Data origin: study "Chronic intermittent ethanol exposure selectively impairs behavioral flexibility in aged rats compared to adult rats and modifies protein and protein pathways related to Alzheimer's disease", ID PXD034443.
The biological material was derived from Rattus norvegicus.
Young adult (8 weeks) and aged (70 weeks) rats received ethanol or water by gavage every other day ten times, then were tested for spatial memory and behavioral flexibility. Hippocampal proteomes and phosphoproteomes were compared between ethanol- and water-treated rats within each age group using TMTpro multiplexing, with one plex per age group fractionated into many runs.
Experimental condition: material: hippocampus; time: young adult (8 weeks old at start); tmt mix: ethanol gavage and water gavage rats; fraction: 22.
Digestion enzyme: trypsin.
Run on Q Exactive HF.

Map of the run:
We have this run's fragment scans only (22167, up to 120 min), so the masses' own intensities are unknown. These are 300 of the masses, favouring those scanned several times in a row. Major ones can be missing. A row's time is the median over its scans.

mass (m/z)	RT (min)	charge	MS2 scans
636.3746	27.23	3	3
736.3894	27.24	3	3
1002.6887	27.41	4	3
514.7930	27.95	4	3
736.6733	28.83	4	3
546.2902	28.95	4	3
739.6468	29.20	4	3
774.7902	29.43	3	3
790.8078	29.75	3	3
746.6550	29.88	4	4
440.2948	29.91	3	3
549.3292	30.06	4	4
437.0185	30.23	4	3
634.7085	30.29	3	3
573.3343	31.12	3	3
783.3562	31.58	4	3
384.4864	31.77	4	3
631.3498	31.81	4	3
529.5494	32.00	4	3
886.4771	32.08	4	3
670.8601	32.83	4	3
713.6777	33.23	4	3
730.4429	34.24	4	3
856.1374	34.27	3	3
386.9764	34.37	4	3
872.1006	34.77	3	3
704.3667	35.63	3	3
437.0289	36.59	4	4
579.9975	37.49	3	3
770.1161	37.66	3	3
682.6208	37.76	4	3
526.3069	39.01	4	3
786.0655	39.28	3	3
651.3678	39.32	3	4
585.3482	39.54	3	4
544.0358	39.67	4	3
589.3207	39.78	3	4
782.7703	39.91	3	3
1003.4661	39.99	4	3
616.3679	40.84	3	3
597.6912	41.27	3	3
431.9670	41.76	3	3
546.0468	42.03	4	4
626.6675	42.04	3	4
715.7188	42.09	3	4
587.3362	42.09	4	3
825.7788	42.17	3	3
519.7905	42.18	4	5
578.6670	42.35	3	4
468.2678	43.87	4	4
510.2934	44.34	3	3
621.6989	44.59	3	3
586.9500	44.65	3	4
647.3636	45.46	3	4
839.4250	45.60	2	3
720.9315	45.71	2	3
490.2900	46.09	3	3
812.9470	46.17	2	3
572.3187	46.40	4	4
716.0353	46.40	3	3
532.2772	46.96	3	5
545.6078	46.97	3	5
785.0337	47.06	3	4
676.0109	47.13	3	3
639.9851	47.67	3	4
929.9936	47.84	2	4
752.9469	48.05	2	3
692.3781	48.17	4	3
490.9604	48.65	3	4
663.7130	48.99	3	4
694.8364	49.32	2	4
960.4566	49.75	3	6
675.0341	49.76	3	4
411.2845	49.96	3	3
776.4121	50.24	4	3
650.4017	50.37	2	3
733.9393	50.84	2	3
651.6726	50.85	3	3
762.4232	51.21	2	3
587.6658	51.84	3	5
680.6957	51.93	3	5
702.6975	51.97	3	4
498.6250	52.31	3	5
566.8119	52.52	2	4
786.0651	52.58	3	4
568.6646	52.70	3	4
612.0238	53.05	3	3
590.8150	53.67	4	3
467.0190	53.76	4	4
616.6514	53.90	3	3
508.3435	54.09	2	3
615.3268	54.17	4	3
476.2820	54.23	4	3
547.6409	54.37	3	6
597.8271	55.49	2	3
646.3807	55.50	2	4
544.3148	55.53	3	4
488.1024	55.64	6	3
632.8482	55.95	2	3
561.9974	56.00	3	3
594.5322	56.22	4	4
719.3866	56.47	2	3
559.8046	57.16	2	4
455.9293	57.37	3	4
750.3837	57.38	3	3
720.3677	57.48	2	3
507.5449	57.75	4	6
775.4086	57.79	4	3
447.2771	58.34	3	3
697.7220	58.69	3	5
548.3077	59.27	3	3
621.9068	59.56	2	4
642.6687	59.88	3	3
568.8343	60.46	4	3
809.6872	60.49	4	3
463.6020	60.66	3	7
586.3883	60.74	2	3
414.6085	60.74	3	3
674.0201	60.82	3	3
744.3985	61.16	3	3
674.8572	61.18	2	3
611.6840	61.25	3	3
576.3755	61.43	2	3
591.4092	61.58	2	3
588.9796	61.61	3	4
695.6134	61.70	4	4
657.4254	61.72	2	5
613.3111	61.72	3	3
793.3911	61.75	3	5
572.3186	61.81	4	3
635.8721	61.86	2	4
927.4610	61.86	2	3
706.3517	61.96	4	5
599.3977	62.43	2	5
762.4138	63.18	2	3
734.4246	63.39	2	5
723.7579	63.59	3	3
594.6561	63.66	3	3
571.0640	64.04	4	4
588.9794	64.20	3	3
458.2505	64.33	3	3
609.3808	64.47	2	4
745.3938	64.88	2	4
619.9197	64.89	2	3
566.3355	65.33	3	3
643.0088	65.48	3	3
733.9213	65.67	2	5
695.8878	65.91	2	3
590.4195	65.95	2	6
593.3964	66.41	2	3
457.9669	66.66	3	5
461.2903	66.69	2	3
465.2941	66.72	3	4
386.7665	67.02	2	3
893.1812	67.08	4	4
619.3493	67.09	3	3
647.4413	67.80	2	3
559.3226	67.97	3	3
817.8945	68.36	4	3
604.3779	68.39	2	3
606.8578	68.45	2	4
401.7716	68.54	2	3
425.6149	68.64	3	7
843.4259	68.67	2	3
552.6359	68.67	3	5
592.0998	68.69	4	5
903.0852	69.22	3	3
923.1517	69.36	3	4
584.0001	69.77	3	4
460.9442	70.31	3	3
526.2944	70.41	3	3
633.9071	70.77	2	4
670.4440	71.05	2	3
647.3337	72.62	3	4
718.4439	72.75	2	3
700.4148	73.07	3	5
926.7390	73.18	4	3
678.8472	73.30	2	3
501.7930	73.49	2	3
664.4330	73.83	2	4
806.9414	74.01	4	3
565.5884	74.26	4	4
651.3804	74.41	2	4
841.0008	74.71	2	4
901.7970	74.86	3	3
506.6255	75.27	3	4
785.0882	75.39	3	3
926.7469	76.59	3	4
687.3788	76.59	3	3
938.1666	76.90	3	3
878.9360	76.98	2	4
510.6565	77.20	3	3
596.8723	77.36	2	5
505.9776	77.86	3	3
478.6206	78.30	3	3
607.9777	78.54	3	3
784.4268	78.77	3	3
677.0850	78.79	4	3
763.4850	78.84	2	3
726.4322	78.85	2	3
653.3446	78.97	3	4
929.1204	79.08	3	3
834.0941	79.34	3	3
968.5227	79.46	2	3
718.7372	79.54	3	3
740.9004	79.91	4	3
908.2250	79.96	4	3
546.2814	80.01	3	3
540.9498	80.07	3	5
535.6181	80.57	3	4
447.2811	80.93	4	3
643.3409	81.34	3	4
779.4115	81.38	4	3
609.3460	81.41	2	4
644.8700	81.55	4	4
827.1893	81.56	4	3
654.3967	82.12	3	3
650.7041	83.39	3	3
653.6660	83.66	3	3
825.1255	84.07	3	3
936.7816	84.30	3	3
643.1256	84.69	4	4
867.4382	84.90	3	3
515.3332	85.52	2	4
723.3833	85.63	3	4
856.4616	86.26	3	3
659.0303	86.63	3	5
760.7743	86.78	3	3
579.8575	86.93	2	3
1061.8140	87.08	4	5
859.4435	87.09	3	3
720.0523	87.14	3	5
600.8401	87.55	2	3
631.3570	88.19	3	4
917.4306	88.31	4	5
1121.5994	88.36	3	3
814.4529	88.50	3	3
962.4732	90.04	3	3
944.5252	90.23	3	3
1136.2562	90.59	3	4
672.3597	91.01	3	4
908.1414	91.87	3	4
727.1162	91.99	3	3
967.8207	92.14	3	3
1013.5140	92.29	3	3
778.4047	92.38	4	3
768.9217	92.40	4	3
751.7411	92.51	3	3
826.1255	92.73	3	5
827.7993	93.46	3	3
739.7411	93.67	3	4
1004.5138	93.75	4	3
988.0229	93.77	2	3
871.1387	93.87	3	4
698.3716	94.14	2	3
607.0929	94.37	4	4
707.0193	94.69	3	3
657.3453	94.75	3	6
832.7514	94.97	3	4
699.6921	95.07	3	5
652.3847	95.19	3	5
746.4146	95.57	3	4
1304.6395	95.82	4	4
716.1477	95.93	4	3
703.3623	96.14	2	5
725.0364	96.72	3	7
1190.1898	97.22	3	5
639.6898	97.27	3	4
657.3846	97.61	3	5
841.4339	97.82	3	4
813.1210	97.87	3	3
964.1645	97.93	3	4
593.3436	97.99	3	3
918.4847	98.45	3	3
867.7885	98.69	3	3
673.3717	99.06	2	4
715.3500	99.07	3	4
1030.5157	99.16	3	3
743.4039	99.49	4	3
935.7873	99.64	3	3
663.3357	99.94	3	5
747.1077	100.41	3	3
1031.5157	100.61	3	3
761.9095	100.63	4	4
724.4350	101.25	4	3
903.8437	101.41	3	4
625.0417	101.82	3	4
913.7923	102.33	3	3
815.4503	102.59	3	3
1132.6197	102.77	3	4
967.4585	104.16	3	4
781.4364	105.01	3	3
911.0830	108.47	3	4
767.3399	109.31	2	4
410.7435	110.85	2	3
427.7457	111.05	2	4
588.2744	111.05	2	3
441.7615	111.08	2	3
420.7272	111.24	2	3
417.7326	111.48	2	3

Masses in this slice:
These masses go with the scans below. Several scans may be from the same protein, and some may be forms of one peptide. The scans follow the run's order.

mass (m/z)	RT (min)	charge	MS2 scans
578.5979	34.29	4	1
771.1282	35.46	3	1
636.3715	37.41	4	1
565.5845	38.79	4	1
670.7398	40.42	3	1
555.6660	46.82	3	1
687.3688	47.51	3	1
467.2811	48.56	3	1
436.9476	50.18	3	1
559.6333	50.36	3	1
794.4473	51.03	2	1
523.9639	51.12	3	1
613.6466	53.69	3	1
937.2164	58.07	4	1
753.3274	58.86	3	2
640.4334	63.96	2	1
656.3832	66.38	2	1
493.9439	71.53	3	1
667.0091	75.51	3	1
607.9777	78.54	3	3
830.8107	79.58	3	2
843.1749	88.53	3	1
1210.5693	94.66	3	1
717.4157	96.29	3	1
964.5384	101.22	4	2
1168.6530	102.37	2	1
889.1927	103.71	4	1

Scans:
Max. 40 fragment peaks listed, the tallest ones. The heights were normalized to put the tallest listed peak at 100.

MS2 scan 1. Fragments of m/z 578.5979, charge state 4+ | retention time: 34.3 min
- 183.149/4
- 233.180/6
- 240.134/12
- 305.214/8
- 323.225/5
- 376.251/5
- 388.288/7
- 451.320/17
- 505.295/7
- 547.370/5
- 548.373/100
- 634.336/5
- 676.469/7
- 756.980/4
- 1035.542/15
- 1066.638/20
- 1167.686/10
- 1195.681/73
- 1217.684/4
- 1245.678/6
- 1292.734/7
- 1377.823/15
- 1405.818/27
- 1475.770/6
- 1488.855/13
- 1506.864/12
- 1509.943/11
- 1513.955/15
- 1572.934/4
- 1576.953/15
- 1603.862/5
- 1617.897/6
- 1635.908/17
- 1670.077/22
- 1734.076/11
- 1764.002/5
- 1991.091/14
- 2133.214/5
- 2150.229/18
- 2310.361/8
Candidate: AEEK[TMTpro]EPLTEK[TMTpro]PK[TMTpro] (long shot); or [TMTpro]-RLDLIYPMVTGTVPK[TMTpro] (long shot)
Source protein: Neurofilament heavy polypeptide (Nefh, P16884), if the peptide is right
Fragment annotation for the first candidate: 548.373 -> y2; 451.320 -> y1; 305.214 -> cleaved tag; 1764.002 -> b10

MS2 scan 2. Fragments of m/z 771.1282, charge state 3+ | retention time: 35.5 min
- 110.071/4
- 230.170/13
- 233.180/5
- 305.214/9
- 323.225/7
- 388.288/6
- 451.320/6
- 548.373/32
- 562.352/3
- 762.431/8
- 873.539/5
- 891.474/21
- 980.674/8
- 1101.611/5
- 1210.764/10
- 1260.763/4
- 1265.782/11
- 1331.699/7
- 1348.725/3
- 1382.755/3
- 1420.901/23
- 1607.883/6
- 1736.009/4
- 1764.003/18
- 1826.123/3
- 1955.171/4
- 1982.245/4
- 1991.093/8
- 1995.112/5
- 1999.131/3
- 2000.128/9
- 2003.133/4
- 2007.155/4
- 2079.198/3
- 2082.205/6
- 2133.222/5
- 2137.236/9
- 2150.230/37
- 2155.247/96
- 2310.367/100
Candidate: AEEK[TMTpro]EPLTEK[TMTpro]PK[TMTpro] (near certain)
Source protein: Neurofilament heavy polypeptide (Nefh, P16884)
Fragment annotation: 548.373 -> y2; 1420.901 -> y7; 891.474 -> b5; 1764.003 -> b10; 1210.764 -> y5; 305.214 -> cleaved tag; 980.674 -> y3; 762.431 -> b4; 1331.699 -> b9; 451.320 -> y1; 873.539 -> internal PLTEK[TMTpro]; 1101.611 -> b7; 1736.009 -> a10; 1982.245 -> y9

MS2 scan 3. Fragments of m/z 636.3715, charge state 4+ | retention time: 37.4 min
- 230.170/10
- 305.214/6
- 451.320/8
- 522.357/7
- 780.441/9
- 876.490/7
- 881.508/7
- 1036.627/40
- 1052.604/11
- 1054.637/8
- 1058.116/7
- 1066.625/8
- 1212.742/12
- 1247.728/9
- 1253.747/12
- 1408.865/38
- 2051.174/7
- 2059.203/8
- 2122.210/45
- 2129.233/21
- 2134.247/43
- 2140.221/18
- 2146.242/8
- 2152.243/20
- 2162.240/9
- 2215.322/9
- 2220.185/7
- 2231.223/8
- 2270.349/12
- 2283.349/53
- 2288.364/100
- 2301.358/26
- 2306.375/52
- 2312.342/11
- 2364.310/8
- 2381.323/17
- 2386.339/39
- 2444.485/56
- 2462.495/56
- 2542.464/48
Candidate: [TMTpro]-ETK[TMTpro]S[Phospho]PVK[TMTpro]EEAK[TMTpro] (likely)
Source protein: Neurofilament heavy polypeptide (Nefh, P16884), if the peptide is right
Fragment annotation: 2542.464 -> precursor; 1036.627 -> b4-H3PO4; 1408.865 -> y7; 1212.742 -> y5; 780.441 -> y4; 451.320 -> y1; 522.357 -> y2; 305.214 -> cleaved tag

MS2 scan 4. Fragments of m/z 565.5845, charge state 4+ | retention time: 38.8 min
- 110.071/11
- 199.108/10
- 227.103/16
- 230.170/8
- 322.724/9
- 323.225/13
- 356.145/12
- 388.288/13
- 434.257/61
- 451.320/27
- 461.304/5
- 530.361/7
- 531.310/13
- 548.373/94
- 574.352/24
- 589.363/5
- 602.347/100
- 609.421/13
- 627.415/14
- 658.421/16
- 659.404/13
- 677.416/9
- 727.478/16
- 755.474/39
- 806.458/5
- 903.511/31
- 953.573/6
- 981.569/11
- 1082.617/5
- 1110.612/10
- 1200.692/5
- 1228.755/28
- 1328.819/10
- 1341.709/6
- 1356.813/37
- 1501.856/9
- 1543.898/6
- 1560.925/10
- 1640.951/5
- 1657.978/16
Candidate: [TMTpro]-EPAPPK[TMTpro]QPEEPK[TMTpro] (near certain)
Source protein: Prosaposin (Psap, P10960)
Fragment annotation: 602.347 -> b3; 548.373 -> y2; 434.257 -> b1; 755.474 -> internal PPK[TMTpro]Q; 1356.813 -> b7; 903.511 -> y5; 1228.755 -> b6; 451.320 -> y1; 574.352 -> a3; 227.103 -> internal PE; 1657.978 -> y9; 658.421 -> internal PK[TMTpro]Q; 627.415 -> internal PPK[TMTpro]; 531.310 -> b2; 659.404 -> y3-H2O; 356.145 -> internal PEE; 981.569 -> internal PPK[TMTpro]QPE; 1560.925 -> y8; 199.108 -> internal PE-CO; 1328.819 -> a7; 677.416 -> y3; 530.361 -> y2-H2O; 1543.898 -> y8-NH3; 806.458 -> y4; 1640.951 -> y9-NH3

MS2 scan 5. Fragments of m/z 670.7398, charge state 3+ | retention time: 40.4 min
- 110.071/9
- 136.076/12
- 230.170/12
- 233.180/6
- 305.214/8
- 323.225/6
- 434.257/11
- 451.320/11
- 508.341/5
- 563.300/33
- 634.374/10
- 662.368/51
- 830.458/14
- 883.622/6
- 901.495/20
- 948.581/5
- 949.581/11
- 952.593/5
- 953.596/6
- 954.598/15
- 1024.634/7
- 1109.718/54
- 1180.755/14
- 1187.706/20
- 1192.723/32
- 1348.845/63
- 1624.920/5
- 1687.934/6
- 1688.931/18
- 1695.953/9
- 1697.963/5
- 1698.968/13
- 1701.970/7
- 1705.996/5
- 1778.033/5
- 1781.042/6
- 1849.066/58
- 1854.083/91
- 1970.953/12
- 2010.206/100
Candidate: [TMTpro]-EEVPAAPEK[TMTpro]K[TMTpro] (near certain)
Source protein: Neurofilament heavy polypeptide (Nefh, P16884)
Fragment annotation: 2010.206 -> precursor; 1348.845 -> y7; 1109.718 -> y4; 662.368 -> b3; 563.300 -> b2; 901.495 -> b6; 1180.755 -> y5; 830.458 -> b5; 451.320 -> y1; 434.257 -> b1; 634.374 -> a3; 305.214 -> cleaved tag; 883.622 -> y2

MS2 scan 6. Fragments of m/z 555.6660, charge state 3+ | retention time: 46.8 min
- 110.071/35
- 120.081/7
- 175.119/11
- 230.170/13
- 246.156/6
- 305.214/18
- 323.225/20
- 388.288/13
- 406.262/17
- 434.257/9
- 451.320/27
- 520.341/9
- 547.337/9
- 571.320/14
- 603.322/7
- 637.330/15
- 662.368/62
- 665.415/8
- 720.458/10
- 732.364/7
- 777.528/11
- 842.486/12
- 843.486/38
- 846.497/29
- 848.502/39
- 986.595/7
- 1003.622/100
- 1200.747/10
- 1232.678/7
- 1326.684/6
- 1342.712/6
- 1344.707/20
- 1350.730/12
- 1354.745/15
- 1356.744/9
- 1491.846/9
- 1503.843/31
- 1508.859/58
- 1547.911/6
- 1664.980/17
Candidate: [TMTpro]-ELDPEGLRK[TMTpro] (near certain)
Source protein: Protein OS-9 (Os9, Q5RKH6)
Fragment annotation: 1003.622 -> y6; 662.368 -> b3; 451.320 -> y1; 305.214 -> cleaved tag; 406.262 -> a1; 1664.980 -> precursor; 777.528 -> y4; 547.337 -> b2; 434.257 -> b1; 986.595 -> y6-NH3

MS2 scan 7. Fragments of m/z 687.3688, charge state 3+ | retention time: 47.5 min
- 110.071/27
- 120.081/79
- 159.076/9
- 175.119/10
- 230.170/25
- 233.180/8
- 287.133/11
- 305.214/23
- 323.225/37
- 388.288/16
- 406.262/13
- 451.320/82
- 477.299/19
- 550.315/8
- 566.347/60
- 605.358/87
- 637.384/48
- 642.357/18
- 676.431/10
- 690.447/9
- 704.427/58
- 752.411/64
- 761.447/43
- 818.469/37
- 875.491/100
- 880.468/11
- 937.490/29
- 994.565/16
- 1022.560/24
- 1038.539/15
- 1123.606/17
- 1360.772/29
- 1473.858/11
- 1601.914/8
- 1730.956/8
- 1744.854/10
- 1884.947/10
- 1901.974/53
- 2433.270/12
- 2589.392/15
Candidate: [TMTpro]-TAQVGGGFTGQDADK[TMTpro] (near certain)
Source protein: Inositol 1,4,5-trisphosphate-gated calcium channel ITPR2 (Itpr2, P29995)
Fragment annotation: 875.491 -> b7; 605.358 -> b3; 451.320 -> y1; 120.081 -> F immonium; 752.411 -> y4; 566.347 -> y2; 704.427 -> b4; 637.384 -> y3; 761.447 -> b5; 818.469 -> b6; 937.490 -> y6; 1022.560 -> b8; 305.214 -> cleaved tag; 477.299 -> b2; 1123.606 -> b9; 994.565 -> a8; 1038.539 -> y7; 406.262 -> b1; 880.468 -> y5; 287.133 -> internal TGQ; 676.431 -> a4; 159.076 -> internal TG

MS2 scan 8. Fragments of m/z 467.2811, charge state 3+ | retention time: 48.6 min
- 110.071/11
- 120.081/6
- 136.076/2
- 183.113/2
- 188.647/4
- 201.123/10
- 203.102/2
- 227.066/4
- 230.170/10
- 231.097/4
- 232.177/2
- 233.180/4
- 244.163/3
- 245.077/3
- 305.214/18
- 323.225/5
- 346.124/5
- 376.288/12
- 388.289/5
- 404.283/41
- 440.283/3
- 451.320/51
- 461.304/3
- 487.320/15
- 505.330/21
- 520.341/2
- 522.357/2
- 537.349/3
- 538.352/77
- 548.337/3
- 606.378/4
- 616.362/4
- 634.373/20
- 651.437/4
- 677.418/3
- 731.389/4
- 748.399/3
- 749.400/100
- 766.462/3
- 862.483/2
Candidate: [TMTpro]-VTEDLSK[TMTpro] (near certain)
Source protein: Serine/threonine-protein kinase mTOR (Mtor, P42346)
Fragment annotation: 749.400 -> b4; 538.352 -> y2; 451.320 -> y1; 404.283 -> b1; 505.330 -> b2; 634.373 -> b3; 305.214 -> cleaved tag; 487.320 -> b2-H2O; 376.288 -> a1; 201.123 -> internal LS; 346.124 -> internal TED; 616.362 -> b3-H2O; 651.437 -> y3; 227.066 -> internal ED-H2O; 606.378 -> a3; 231.097 -> internal TE; 731.389 -> b4-H2O; 766.462 -> y4; 245.077 -> internal ED; 520.341 -> y2-H2O; 862.483 -> b5; 203.102 -> internal TE-CO; 183.113 -> internal LS-H2O

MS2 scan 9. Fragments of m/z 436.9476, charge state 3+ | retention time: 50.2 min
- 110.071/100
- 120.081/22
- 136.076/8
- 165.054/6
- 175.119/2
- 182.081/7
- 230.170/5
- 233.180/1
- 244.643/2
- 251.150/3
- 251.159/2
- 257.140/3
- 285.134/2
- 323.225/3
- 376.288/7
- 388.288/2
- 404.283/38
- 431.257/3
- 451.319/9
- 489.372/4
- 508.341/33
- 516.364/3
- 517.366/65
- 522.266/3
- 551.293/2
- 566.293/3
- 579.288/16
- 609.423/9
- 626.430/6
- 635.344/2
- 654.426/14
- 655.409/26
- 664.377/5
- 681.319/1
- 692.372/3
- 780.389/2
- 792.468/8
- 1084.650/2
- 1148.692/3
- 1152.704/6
Candidate: unassigned

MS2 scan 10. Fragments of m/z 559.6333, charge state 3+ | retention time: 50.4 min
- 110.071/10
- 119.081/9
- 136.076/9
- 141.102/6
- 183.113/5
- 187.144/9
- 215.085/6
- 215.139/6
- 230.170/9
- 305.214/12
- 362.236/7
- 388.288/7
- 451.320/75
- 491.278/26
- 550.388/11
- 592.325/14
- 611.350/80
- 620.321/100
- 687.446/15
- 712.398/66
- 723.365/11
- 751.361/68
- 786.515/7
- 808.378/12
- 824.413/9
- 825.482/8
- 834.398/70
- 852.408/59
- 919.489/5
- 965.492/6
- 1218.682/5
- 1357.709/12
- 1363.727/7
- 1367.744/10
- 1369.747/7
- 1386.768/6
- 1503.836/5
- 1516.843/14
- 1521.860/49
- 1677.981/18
Candidate: [TMTpro]-GEEMTLTC[Carbamidomethyl]K[TMTpro] (near certain)
Source protein: Neural cell adhesion molecule 2 (Ncam2, A0ABK0LEM6)
Fragment annotation: 620.321 -> b3; 611.350 -> y2; 451.320 -> y1; 834.398 -> b5-H2O; 751.361 -> b4; 712.398 -> y3; 852.408 -> b5; 491.278 -> b2; 592.325 -> a3; 305.214 -> cleaved tag; 723.365 -> a4; 187.144 -> internal TL-CO; 824.413 -> a5; 825.482 -> y4; 362.236 -> b1; 215.139 -> internal TL; 965.492 -> b6

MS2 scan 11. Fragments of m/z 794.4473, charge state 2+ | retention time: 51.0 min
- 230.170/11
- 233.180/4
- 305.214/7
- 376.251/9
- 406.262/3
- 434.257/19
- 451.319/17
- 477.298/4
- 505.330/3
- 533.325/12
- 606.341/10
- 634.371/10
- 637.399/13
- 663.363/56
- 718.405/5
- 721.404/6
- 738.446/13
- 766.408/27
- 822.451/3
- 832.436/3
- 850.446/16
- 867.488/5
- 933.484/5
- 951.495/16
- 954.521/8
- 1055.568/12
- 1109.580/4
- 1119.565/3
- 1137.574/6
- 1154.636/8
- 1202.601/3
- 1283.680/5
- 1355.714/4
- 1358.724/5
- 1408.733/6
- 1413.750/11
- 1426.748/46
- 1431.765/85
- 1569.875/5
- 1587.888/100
Candidate: [TMTpro]-EVTSETWK[TMTpro] (near certain)
Source protein: Neural cell adhesion molecule 2 (Ncam2, A0ABK0LEM6)
Fragment annotation: 1587.888 -> precursor; 434.257 -> b1; 451.319 -> y1; 951.495 -> b6; 850.446 -> b5; 637.399 -> y2; 738.446 -> y3; 1055.568 -> y6; 533.325 -> b2; 634.371 -> b3; 954.521 -> y5; 1154.636 -> y7; 305.214 -> cleaved tag; 1137.574 -> b7; 721.404 -> b4; 933.484 -> b6-H2O; 867.488 -> y4; 1109.580 -> a7; 822.451 -> a5; 1119.565 -> b7-H2O; 406.262 -> a1; 832.436 -> b5-H2O; 505.330 -> a2

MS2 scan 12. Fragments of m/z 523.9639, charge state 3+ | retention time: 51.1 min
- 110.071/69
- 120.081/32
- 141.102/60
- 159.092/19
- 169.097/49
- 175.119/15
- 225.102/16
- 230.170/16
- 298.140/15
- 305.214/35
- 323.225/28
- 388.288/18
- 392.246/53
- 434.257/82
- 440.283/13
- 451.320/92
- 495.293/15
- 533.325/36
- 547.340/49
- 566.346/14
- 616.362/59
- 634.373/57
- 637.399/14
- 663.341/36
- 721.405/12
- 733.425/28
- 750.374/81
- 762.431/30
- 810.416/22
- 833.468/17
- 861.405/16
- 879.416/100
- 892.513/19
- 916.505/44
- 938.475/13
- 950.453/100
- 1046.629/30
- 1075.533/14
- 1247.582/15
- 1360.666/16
Relative to scan 11, the neutral mass is about 18.01 Da lighter. Recurring here: that scan's b1, b2, b3, b4, y1 and y2.
Candidate: [TMTpro]-EVTSET[Dehydrated]WK[TMTpro] (likely); or [TMTpro]-EVTSE[Dehydrated]TWK[TMTpro] (long shot)
Source protein: Neural cell adhesion molecule 2 (Ncam2, A0ABK0LEM6)
Fragment annotation for the first candidate: 451.320 -> y1; 434.257 -> b1; 616.362 -> b3-H2O; 634.373 -> b3; 533.325 -> b2; 305.214 -> cleaved tag; 159.092 -> W immonium; 637.399 -> y2; 721.405 -> b4

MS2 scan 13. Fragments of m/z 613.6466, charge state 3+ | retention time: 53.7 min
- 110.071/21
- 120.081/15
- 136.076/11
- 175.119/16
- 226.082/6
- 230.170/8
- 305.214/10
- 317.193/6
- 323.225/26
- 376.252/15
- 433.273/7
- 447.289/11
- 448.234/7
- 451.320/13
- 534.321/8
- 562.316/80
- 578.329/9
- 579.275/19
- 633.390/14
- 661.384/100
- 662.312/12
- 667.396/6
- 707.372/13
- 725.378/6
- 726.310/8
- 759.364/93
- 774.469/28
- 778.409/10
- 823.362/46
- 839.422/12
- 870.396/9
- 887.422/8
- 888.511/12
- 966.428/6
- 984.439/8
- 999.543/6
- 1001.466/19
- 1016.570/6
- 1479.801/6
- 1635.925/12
Candidate: [TMTpro]-AGEVINQPM[Oxidation]MMAAR (very likely)
Source protein: Vinculin (Vcl, P85972)
Fragment annotation: 661.384 -> b4; 759.364 -> y7-CH4SO; 562.316 -> b3; 823.362 -> y7; 774.469 -> b5; 1001.466 -> y9-CH4SO; 579.275 -> y5; 175.119 -> y1; 376.252 -> b1; 633.390 -> a4; 662.312 -> y6-CH4SO; 888.511 -> b6; 305.214 -> cleaved tag; 726.310 -> y6; 887.422 -> y8-CH4SO; 534.321 -> a3; 448.234 -> y4; 433.273 -> b2; 1016.570 -> b7; 317.193 -> y3; 999.543 -> b7-NH3

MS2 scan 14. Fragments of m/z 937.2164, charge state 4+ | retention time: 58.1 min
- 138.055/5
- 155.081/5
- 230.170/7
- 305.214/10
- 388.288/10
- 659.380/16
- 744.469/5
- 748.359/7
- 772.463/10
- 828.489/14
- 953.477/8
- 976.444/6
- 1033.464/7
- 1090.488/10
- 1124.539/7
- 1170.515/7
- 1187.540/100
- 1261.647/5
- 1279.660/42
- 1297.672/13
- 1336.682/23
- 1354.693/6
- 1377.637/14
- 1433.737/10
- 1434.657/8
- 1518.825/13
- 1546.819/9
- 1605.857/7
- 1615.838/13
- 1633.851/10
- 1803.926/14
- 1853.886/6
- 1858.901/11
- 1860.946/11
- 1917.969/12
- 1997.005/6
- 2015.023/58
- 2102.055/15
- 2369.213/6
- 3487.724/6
Candidate: not identified

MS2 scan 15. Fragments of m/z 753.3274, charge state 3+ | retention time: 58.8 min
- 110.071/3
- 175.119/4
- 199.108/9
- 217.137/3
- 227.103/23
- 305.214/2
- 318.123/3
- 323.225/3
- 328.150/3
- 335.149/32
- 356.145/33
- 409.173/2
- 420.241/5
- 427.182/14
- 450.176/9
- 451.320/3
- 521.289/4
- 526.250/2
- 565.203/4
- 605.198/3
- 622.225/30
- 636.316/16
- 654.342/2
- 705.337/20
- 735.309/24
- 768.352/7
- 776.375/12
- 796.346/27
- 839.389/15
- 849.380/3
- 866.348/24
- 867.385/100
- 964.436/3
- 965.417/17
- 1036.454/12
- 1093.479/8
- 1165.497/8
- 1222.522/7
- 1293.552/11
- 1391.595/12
Candidate: [TMTpro]-DTDC[Carbamidomethyl]APEEAVMIGDDC[Carbamidomethyl]R (near certain)
Source protein: Haloacid dehalogenase-like hydrolase domain-containing protein 2 (Hdhd2, Q6AYR6)
Fragment annotation: 867.385 -> b5; 356.145 -> internal PEE; 335.149 -> y2; 622.225 -> y5; 796.346 -> b4; 735.309 -> y6; 866.348 -> y7; 227.103 -> internal PE; 965.417 -> y8; 636.316 -> b3; 839.389 -> a5; 427.182 -> internal APEE; 1036.454 -> y9; 1391.595 -> y12; 1293.552 -> b9; 450.176 -> y3; 199.108 -> internal PE-CO; 1165.497 -> y10; 1093.479 -> b7; 1222.522 -> b8; 768.352 -> a4; 420.241 -> b1; 565.203 -> y4; 175.119 -> y1; 521.289 -> b2; 964.436 -> b6; 318.123 -> y2-NH3; 605.198 -> y5-NH3; 849.380 -> b5-H2O; 305.214 -> cleaved tag; 526.250 -> internal PEEAV

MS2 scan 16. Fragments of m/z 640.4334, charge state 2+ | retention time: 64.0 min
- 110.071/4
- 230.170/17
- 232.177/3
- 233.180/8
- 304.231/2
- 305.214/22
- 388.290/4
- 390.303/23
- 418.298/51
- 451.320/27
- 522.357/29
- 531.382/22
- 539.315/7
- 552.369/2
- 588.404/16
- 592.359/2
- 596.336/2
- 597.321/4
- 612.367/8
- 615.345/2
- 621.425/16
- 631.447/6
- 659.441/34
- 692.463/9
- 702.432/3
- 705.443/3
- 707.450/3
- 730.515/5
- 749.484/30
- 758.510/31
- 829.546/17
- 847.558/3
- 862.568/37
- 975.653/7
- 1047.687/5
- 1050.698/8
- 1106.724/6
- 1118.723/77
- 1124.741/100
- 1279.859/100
Candidate: [TMTpro]-ILGAVAK[TMTpro] (likely); or [TMTpro]-IIGAVAK[TMTpro] (long shot)
Source protein: Vinculin (Vcl, P85972)
Fragment annotation for the first candidate: 1279.859 -> precursor; 418.298 -> b1; 862.568 -> y6; 659.441 -> b4; 758.510 -> b5; 749.484 -> y5; 522.357 -> y2; 451.320 -> y1; 390.303 -> a1; 531.382 -> b2; 305.214 -> cleaved tag; 829.546 -> b6; 621.425 -> y3; 588.404 -> b3; 692.463 -> y4; 631.447 -> a4; 730.515 -> a5

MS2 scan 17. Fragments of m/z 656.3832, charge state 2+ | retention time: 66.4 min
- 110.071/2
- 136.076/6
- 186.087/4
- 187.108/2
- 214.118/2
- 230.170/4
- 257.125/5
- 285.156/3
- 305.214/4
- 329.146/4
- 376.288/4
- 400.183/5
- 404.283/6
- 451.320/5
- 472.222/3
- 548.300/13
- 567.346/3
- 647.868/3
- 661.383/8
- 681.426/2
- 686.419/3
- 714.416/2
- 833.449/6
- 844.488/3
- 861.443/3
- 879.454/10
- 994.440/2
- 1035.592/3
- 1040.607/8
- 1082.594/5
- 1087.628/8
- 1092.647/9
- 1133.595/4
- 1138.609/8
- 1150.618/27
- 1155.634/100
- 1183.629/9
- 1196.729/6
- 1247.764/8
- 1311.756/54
Candidate: unknown

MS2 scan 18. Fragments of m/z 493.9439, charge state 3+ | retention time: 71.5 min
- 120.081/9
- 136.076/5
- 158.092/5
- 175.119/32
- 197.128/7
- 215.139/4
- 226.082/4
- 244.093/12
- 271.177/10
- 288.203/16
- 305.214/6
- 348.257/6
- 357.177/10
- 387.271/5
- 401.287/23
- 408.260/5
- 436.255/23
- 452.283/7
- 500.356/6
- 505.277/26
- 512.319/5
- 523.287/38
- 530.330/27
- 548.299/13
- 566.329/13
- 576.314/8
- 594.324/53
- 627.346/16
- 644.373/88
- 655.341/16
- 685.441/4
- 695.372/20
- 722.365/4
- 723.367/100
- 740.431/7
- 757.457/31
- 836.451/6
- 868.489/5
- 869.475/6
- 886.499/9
Candidate: [TMTpro]-MSAEINEIIR (near certain)
Source protein: Vinculin (Vcl, P85972)
Fragment annotation: 723.367 -> b4; 644.373 -> y5; 594.324 -> b3; 523.287 -> b2; 175.119 -> y1; 757.457 -> y6; 530.330 -> y4; 505.277 -> b2-H2O; 436.255 -> b1; 401.287 -> y3; 695.372 -> a4; 627.346 -> y5-NH3; 288.203 -> y2; 566.329 -> a3; 244.093 -> internal NE; 357.177 -> internal EIN; 271.177 -> y2-NH3; 886.499 -> y7; 576.314 -> b3-H2O; 740.431 -> y6-NH3; 836.451 -> b5; 305.214 -> cleaved tag; 869.475 -> y7-NH3; 408.260 -> a1; 868.489 -> y7-H2O; 512.319 -> y4-H2O; 158.092 -> y1-NH3; 226.082 -> internal NE-H2O

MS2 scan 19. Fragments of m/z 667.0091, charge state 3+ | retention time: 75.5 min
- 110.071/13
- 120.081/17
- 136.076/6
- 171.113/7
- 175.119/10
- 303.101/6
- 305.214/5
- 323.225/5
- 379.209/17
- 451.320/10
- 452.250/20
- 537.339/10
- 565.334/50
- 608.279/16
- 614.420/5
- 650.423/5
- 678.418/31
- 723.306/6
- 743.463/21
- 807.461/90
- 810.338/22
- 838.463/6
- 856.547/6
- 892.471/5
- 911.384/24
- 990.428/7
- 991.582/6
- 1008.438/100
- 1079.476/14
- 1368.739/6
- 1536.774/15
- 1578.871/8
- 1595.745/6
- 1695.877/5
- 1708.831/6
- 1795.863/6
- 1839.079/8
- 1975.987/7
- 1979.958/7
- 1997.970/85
Candidate: [TMTpro]-M[Oxidation]ILEIAPTSDNDFGR (near certain)
Source protein: Neural cell adhesion molecule 2 (Ncam2, A0ABK0LEM6)
Fragment annotation: 1008.438 -> y9; 807.461 -> b4; 565.334 -> b2; 678.418 -> b3; 911.384 -> y8; 810.338 -> y7; 743.463 -> b4-CH4SO; 452.250 -> b1; 379.209 -> y3; 120.081 -> F immonium; 608.279 -> y5; 1079.476 -> y10; 175.119 -> y1; 537.339 -> a2; 990.428 -> y9-H2O; 723.306 -> y6; 991.582 -> b6; 856.547 -> b5-CH4SO; 305.214 -> cleaved tag; 614.420 -> b3-CH4SO; 650.423 -> a3

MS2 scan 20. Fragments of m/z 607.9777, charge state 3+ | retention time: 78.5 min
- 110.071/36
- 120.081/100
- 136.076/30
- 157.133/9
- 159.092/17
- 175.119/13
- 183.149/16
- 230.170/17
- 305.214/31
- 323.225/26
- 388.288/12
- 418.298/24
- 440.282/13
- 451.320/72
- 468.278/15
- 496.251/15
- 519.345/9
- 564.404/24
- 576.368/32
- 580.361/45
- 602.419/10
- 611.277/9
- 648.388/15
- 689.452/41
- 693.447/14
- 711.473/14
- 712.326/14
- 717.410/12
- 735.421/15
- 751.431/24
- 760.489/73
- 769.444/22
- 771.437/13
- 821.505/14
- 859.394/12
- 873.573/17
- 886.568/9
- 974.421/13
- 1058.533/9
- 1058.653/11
Candidate: [TMTpro]-LTESLDFTDYASR (near certain)
Source protein: Serine/threonine-protein kinase mTOR (Mtor, P42346)
Fragment annotation: 120.081 -> F immonium; 305.214 -> cleaved tag; 136.076 -> Y immonium; 418.298 -> b1; 496.251 -> y4; 648.388 -> b3; 735.421 -> b4; 712.326 -> y6; 974.421 -> y8; 175.119 -> y1; 859.394 -> y7; 717.410 -> b4-H2O; 611.277 -> y5; 519.345 -> b2

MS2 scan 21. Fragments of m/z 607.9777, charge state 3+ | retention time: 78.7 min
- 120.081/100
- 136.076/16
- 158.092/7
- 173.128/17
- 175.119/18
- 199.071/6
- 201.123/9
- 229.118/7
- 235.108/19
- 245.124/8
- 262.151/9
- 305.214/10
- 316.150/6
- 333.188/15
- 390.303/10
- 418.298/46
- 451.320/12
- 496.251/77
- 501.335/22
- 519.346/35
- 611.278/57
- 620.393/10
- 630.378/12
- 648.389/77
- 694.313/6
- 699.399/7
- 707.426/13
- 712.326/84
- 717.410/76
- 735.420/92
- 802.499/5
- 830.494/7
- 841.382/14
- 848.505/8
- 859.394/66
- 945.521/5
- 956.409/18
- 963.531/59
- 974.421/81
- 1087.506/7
The same precursor as scan 20 and at about the same time. Recurring here: scan 20's b3, b4, y1, y4, y5, y6, y7 and y8.
Candidate: [TMTpro]-LTESLDFTDYASR (near certain)
Source protein: Serine/threonine-protein kinase mTOR (Mtor, P42346)
Fragment annotation: 120.081 -> F immonium; 735.420 -> b4; 712.326 -> y6; 974.421 -> y8; 648.389 -> b3; 496.251 -> y4; 717.410 -> b4-H2O; 859.394 -> y7; 963.531 -> b6; 611.278 -> y5; 418.298 -> b1; 519.346 -> b2; 501.335 -> b2-H2O; 235.108 -> internal YA; 175.119 -> y1; 956.409 -> y8-H2O; 173.128 -> internal SL-CO; 136.076 -> Y immonium; 333.188 -> y3; 841.382 -> y7-H2O; 707.426 -> a4; 630.378 -> b3-H2O; 305.214 -> cleaved tag; 620.393 -> a3; 390.303 -> a1; 201.123 -> internal SL; 262.151 -> y2; 245.124 -> y2-NH3; 848.505 -> b5; 830.494 -> b5-H2O; 229.118 -> internal LD; 158.092 -> y1-NH3; 1087.506 -> y9; 316.150 -> internal SLD; 694.313 -> y6-H2O; 945.521 -> b6-H2O

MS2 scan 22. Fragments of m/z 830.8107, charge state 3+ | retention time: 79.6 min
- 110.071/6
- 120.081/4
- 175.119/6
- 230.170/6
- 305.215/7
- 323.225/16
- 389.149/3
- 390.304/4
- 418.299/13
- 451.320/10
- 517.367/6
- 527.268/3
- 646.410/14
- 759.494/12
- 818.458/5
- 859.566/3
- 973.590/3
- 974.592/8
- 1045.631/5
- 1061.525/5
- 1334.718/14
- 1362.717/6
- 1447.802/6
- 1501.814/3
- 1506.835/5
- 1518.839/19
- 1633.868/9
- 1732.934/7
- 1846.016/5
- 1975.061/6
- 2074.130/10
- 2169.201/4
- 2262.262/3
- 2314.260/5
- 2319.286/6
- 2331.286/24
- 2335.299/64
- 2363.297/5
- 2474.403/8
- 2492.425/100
Candidate: no confident match

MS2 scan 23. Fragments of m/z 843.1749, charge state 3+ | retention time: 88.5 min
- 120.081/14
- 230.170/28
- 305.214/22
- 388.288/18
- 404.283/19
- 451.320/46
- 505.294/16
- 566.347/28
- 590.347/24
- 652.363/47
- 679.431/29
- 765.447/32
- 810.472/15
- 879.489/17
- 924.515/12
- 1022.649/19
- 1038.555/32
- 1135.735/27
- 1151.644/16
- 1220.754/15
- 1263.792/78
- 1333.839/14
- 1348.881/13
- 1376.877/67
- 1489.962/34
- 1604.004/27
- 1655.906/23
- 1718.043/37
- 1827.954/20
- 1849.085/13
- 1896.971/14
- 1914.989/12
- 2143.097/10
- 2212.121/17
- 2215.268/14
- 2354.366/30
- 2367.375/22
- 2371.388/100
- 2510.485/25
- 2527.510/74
Candidate: [TMTpro]-VADK[TMTpro]IQLINNMLDK[TMTpro] (near certain)
Source protein: Phosphoglycerate kinase 1 (Pgk1, P16617)
Fragment annotation: 1263.792 -> b6; 2527.510 -> precursor; 1376.877 -> b7; 451.320 -> y1; 1718.043 -> b10; 1489.962 -> b8; 1038.555 -> y6; 679.431 -> y3; 566.347 -> y2; 1135.735 -> b5; 1604.004 -> b9; 590.347 -> b3; 305.214 -> cleaved tag; 1022.649 -> b4; 404.283 -> b1; 1151.644 -> y7; 810.472 -> y4; 1348.881 -> a7; 1849.085 -> b11; 924.515 -> y5

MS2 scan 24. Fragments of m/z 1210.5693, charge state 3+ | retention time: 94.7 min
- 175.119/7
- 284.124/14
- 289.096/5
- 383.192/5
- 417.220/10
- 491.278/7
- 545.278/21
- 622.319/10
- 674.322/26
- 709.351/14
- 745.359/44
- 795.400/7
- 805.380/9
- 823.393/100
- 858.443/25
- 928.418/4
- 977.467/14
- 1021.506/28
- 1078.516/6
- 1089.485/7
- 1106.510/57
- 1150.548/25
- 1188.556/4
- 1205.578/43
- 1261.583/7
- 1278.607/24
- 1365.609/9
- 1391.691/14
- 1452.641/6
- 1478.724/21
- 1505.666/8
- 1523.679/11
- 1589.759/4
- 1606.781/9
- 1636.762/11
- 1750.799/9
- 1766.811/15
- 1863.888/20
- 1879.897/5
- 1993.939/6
Candidate: [TMTpro]-GEMSNPGEVC[Carbamidomethyl]SALNLC[Carbamidomethyl]QSLQEYLAEQNQR (near certain)
Source protein: Prosaposin (Psap, P10960)
Fragment annotation: 823.393 -> b5; 1106.510 -> b8; 745.359 -> y6; 1205.578 -> b9; 1021.506 -> y8; 674.322 -> y5; 858.443 -> y7; 1150.548 -> y9; 1278.607 -> y10; 1478.724 -> y12; 545.278 -> y4; 1863.888 -> b15; 1766.811 -> y14; 977.467 -> b7; 284.124 -> internal PGE; 709.351 -> b4; 1391.691 -> y11; 1523.679 -> b12; 1636.762 -> b13; 417.220 -> y3; 622.319 -> b3; 1365.609 -> b10; 1606.781 -> y13; 805.380 -> b5-H2O; 1750.799 -> b14; 1505.666 -> b12-H2O; 1089.485 -> b8-NH3; 795.400 -> a5; 1261.583 -> y10-NH3; 175.119 -> y1; 491.278 -> b2; 1078.516 -> a8; 1993.939 -> y16; 1452.641 -> b11; 1879.897 -> y15; 383.192 -> internal PGEV; 289.096 -> internal C[Carbamidomethyl]Q; 1589.759 -> y13-NH3; 1188.556 -> b9-NH3

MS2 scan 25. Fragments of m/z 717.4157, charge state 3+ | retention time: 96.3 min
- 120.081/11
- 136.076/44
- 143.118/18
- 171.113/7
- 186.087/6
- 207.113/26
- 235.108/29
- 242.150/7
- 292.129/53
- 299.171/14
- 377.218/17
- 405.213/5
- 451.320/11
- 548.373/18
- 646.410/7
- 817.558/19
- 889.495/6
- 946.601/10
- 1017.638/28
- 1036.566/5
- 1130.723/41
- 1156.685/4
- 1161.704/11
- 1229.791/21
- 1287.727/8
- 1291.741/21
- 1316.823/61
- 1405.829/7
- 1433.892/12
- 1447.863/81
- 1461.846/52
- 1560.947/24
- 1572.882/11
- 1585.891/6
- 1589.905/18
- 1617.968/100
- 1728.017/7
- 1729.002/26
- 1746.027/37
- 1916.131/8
Candidate: YAGLQGLMSVLAEIRPK[TMTpro] (near certain)
Source protein: Glycogen debranching enzyme (Agl, A6HVA9)
Fragment annotation: 1617.968 -> y12; 1447.863 -> y10; 1316.823 -> y9; 292.129 -> b3; 136.076 -> Y immonium; 1130.723 -> y7; 1746.027 -> y13; 235.108 -> b2; 1017.638 -> y6; 1729.002 -> y13-NH3; 207.113 -> a2; 1560.947 -> y11; 1229.791 -> y8; 817.558 -> y4; 548.373 -> y2; 143.118 -> internal GL-CO; 377.218 -> a4; 299.171 -> internal GLQ; 451.320 -> y1; 946.601 -> y5; 1916.131 -> y15; 242.150 -> internal LQ; 171.113 -> internal GL; 1728.017 -> y13-H2O; 186.087 -> internal QG; 405.213 -> b4

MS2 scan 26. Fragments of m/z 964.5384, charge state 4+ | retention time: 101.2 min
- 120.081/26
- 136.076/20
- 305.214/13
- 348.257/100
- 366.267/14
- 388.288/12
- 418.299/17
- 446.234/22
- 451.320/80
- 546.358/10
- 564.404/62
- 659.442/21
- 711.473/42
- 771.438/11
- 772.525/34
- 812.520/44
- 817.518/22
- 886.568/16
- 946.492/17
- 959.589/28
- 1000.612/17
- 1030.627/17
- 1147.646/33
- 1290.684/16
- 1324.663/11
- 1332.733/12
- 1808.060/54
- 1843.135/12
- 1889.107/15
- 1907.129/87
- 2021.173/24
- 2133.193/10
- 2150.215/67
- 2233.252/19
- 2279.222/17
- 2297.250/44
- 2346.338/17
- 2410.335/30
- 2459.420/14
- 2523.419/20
Candidate: [TMTpro]-IQLINNM[Oxidation]LDK[TMTpro]VNEM[Oxidation]IIGGGMAFTFLK[TMTpro] (near certain)
Source protein: Phosphoglycerate kinase 1 (Pgk1, P16617)
Fragment annotation: 1907.129 -> b11; 451.320 -> y1; 2150.215 -> b13; 564.404 -> y2; 1808.060 -> b10; 812.520 -> y4; 2297.250 -> b14; 711.473 -> y3; 772.525 -> b4; 1147.646 -> b7; 2410.335 -> b15; 959.589 -> y5; 120.081 -> F immonium; 2021.173 -> b12; 659.442 -> b3; 2523.419 -> b16; 2233.252 -> b14-CH4SO; 2279.222 -> b14-H2O; 418.299 -> b1; 1000.612 -> b6; 2346.338 -> b15-CH4SO; 1030.627 -> y6; 886.568 -> b5; 1889.107 -> b11-H2O; 2459.420 -> b16-CH4SO; 305.214 -> cleaved tag; 1843.135 -> b11-CH4SO; 1332.733 -> y10; 771.438 -> y12-NH3++; 2133.193 -> b13-NH3; 546.358 -> b2

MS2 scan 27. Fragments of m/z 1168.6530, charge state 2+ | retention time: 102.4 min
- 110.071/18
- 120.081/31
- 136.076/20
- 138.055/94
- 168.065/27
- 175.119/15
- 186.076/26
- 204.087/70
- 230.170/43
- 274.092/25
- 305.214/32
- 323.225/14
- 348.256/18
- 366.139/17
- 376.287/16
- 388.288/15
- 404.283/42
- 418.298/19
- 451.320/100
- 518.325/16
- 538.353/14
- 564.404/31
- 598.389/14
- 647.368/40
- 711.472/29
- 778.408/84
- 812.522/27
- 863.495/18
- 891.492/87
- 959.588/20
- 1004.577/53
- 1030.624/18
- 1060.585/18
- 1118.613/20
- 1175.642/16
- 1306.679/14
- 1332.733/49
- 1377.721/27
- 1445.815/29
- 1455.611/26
Compared with scan 26, the neutral mass is about 1518.83 Da lighter. The peaks in common include scan 26's y1, y2, y3, y4, y5, y6 and y10. Shifted by that mass: that scan's b14 to 778.408 (b4 here), b15 to 891.492 (b5 here), b16 to 1004.577 (b6 here).
Candidate: [TMTpro]-VNEMIIGGGMAFTFLK[TMTpro] (near certain)
Source protein: Phosphoglycerate kinase 1 (Pgk1, P16617)
Fragment annotation: 451.320 -> y1; 891.492 -> b5; 778.408 -> b4; 1004.577 -> b6; 1332.733 -> y10; 404.283 -> b1; 647.368 -> b3; 305.214 -> cleaved tag; 120.081 -> F immonium; 564.404 -> y2; 1445.815 -> y11; 711.472 -> y3; 812.522 -> y4; 1377.721 -> b11; 1118.613 -> b8; 959.588 -> y5; 1030.624 -> y6; 863.495 -> a5; 1175.642 -> b9; 376.287 -> a1; 518.325 -> b2; 1306.679 -> b10

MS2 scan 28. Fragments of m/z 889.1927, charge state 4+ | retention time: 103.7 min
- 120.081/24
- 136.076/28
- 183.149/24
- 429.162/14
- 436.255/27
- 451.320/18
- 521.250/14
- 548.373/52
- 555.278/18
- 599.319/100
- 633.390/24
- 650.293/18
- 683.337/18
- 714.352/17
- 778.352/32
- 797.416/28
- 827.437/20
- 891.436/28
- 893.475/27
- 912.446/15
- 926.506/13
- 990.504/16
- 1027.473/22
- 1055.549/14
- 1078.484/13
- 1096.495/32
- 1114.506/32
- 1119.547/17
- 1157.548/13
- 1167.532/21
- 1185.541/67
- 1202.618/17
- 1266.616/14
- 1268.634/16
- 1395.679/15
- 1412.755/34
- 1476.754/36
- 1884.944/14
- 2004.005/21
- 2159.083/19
Candidate: [TMTpro]-MYPTDDSAPLPAGTLDQPLFEVIQEAM[Oxidation]QR (near certain)
Source protein: Glycogen debranching enzyme (Agl, A6HVA9)
Fragment annotation: 599.319 -> b2; 1185.541 -> b8; 1476.754 -> y12; 1412.755 -> y12-CH4SO; 778.352 -> y6; 1114.506 -> b7; 1096.495 -> b7-H2O; 891.436 -> y7; 797.416 -> b4; 136.076 -> Y immonium; 436.255 -> b1; 120.081 -> F immonium; 1027.473 -> b6; 1167.532 -> b8-H2O; 827.437 -> y7-CH4SO; 2159.083 -> y19; 650.293 -> y5; 555.278 -> internal PAGTLD; 1119.547 -> y9; 1202.618 -> y10-CH4SO; 714.352 -> y6-CH4SO; 990.504 -> y8; 912.446 -> b5; 1395.679 -> b10; 1266.616 -> y10; 1055.549 -> y9-CH4SO; 429.162 -> internal PTDD; 521.250 -> y4; 926.506 -> y8-CH4SO; 1157.548 -> a8

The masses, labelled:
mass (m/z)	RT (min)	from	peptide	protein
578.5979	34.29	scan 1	AEEK[TMTpro]EPLTEK[TMTpro]PK[TMTpro] (only a guess)	Nefh, if the peptide is right
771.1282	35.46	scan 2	AEEK[TMTpro]EPLTEK[TMTpro]PK[TMTpro]	Nefh
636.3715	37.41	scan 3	[TMTpro]-ETK[TMTpro]S[Phospho]PVK[TMTpro]EEAK[TMTpro] (uncertain)	Nefh, if the peptide is right
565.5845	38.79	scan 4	[TMTpro]-EPAPPK[TMTpro]QPEEPK[TMTpro]	Psap
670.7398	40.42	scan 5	[TMTpro]-EEVPAAPEK[TMTpro]K[TMTpro]	Nefh
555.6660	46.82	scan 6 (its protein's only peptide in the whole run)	[TMTpro]-ELDPEGLRK[TMTpro]	Os9 (rests on one peptide)
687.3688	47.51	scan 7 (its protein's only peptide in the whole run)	[TMTpro]-TAQVGGGFTGQDADK[TMTpro]	Itpr2 (rests on one peptide)
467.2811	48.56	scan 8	[TMTpro]-VTEDLSK[TMTpro]	Mtor
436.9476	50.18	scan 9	unknown	-
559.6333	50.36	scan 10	[TMTpro]-GEEMTLTC[Carbamidomethyl]K[TMTpro]	Ncam2
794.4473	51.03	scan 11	[TMTpro]-EVTSETWK[TMTpro]	Ncam2
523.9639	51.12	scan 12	[TMTpro]-EVTSET[Dehydrated]WK[TMTpro] (site uncertain)	Ncam2
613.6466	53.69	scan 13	[TMTpro]-AGEVINQPM[Oxidation]MMAAR	Vcl
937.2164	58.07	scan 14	unknown	-
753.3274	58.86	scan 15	[TMTpro]-DTDC[Carbamidomethyl]APEEAVMIGDDC[Carbamidomethyl]R	Hdhd2
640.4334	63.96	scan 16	[TMTpro]-ILGAVAK[TMTpro] (I or L uncertain)	Vcl
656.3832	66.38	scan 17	unknown	-
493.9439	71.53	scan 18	[TMTpro]-MSAEINEIIR	Vcl
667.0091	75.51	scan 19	[TMTpro]-M[Oxidation]ILEIAPTSDNDFGR	Ncam2
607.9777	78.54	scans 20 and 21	[TMTpro]-LTESLDFTDYASR	Mtor
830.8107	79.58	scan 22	unknown	-
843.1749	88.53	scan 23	[TMTpro]-VADK[TMTpro]IQLINNMLDK[TMTpro]	Pgk1
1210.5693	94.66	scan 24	[TMTpro]-GEMSNPGEVC[Carbamidomethyl]SALNLC[Carbamidomethyl]QSLQEYLAEQNQR	Psap
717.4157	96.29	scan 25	YAGLQGLMSVLAEIRPK[TMTpro]	Agl
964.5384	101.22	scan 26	[TMTpro]-IQLINNM[Oxidation]LDK[TMTpro]VNEM[Oxidation]IIGGGMAFTFLK[TMTpro]	Pgk1
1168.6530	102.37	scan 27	[TMTpro]-VNEMIIGGGMAFTFLK[TMTpro]	Pgk1
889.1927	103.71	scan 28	[TMTpro]-MYPTDDSAPLPAGTLDQPLFEVIQEAM[Oxidation]QR	Agl

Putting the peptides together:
- Scans 2 and 5: 2 peptides of Neurofilament heavy polypeptide (Nefh, P16884). These scans cover residues 924-935 and 994-1003 of its 1072 residues. Scans 1 and 3 may belong here too.
- Scans 4 and 24: 2 peptides of Prosaposin (Psap, P10960). These scans cover residues 123-151 and 411-422 of its 554 residues.
- Scans 8, 20 and 21: 2 peptides of Serine/threonine-protein kinase mTOR (Mtor, P42346). These scans cover residues 1142-1154 and 1869-1875 of its 2549 residues.
- Scans 10, 11, 12 and 19: 3 peptides of Neural cell adhesion molecule 2 (Ncam2, A0ABK0LEM6). These scans cover residues 225-233, 458-472 and 536-543 of its 837 residues.
- Scans 13, 16 and 18: 3 peptides of Vinculin (Vcl, P85972). These scans cover residues 237-246, 824-830 and 890-903 of its 1066 residues.
- Scans 23, 26 and 27: 3 peptides of Phosphoglycerate kinase 1 (Pgk1, P16617). These scans cover residues 217-246 of its 417 residues.
- Scans 25 and 28: 2 peptides of Glycogen debranching enzyme (Agl, A6HVA9). These scans cover residues 933-949 and 1182-1210 of its 1532 residues.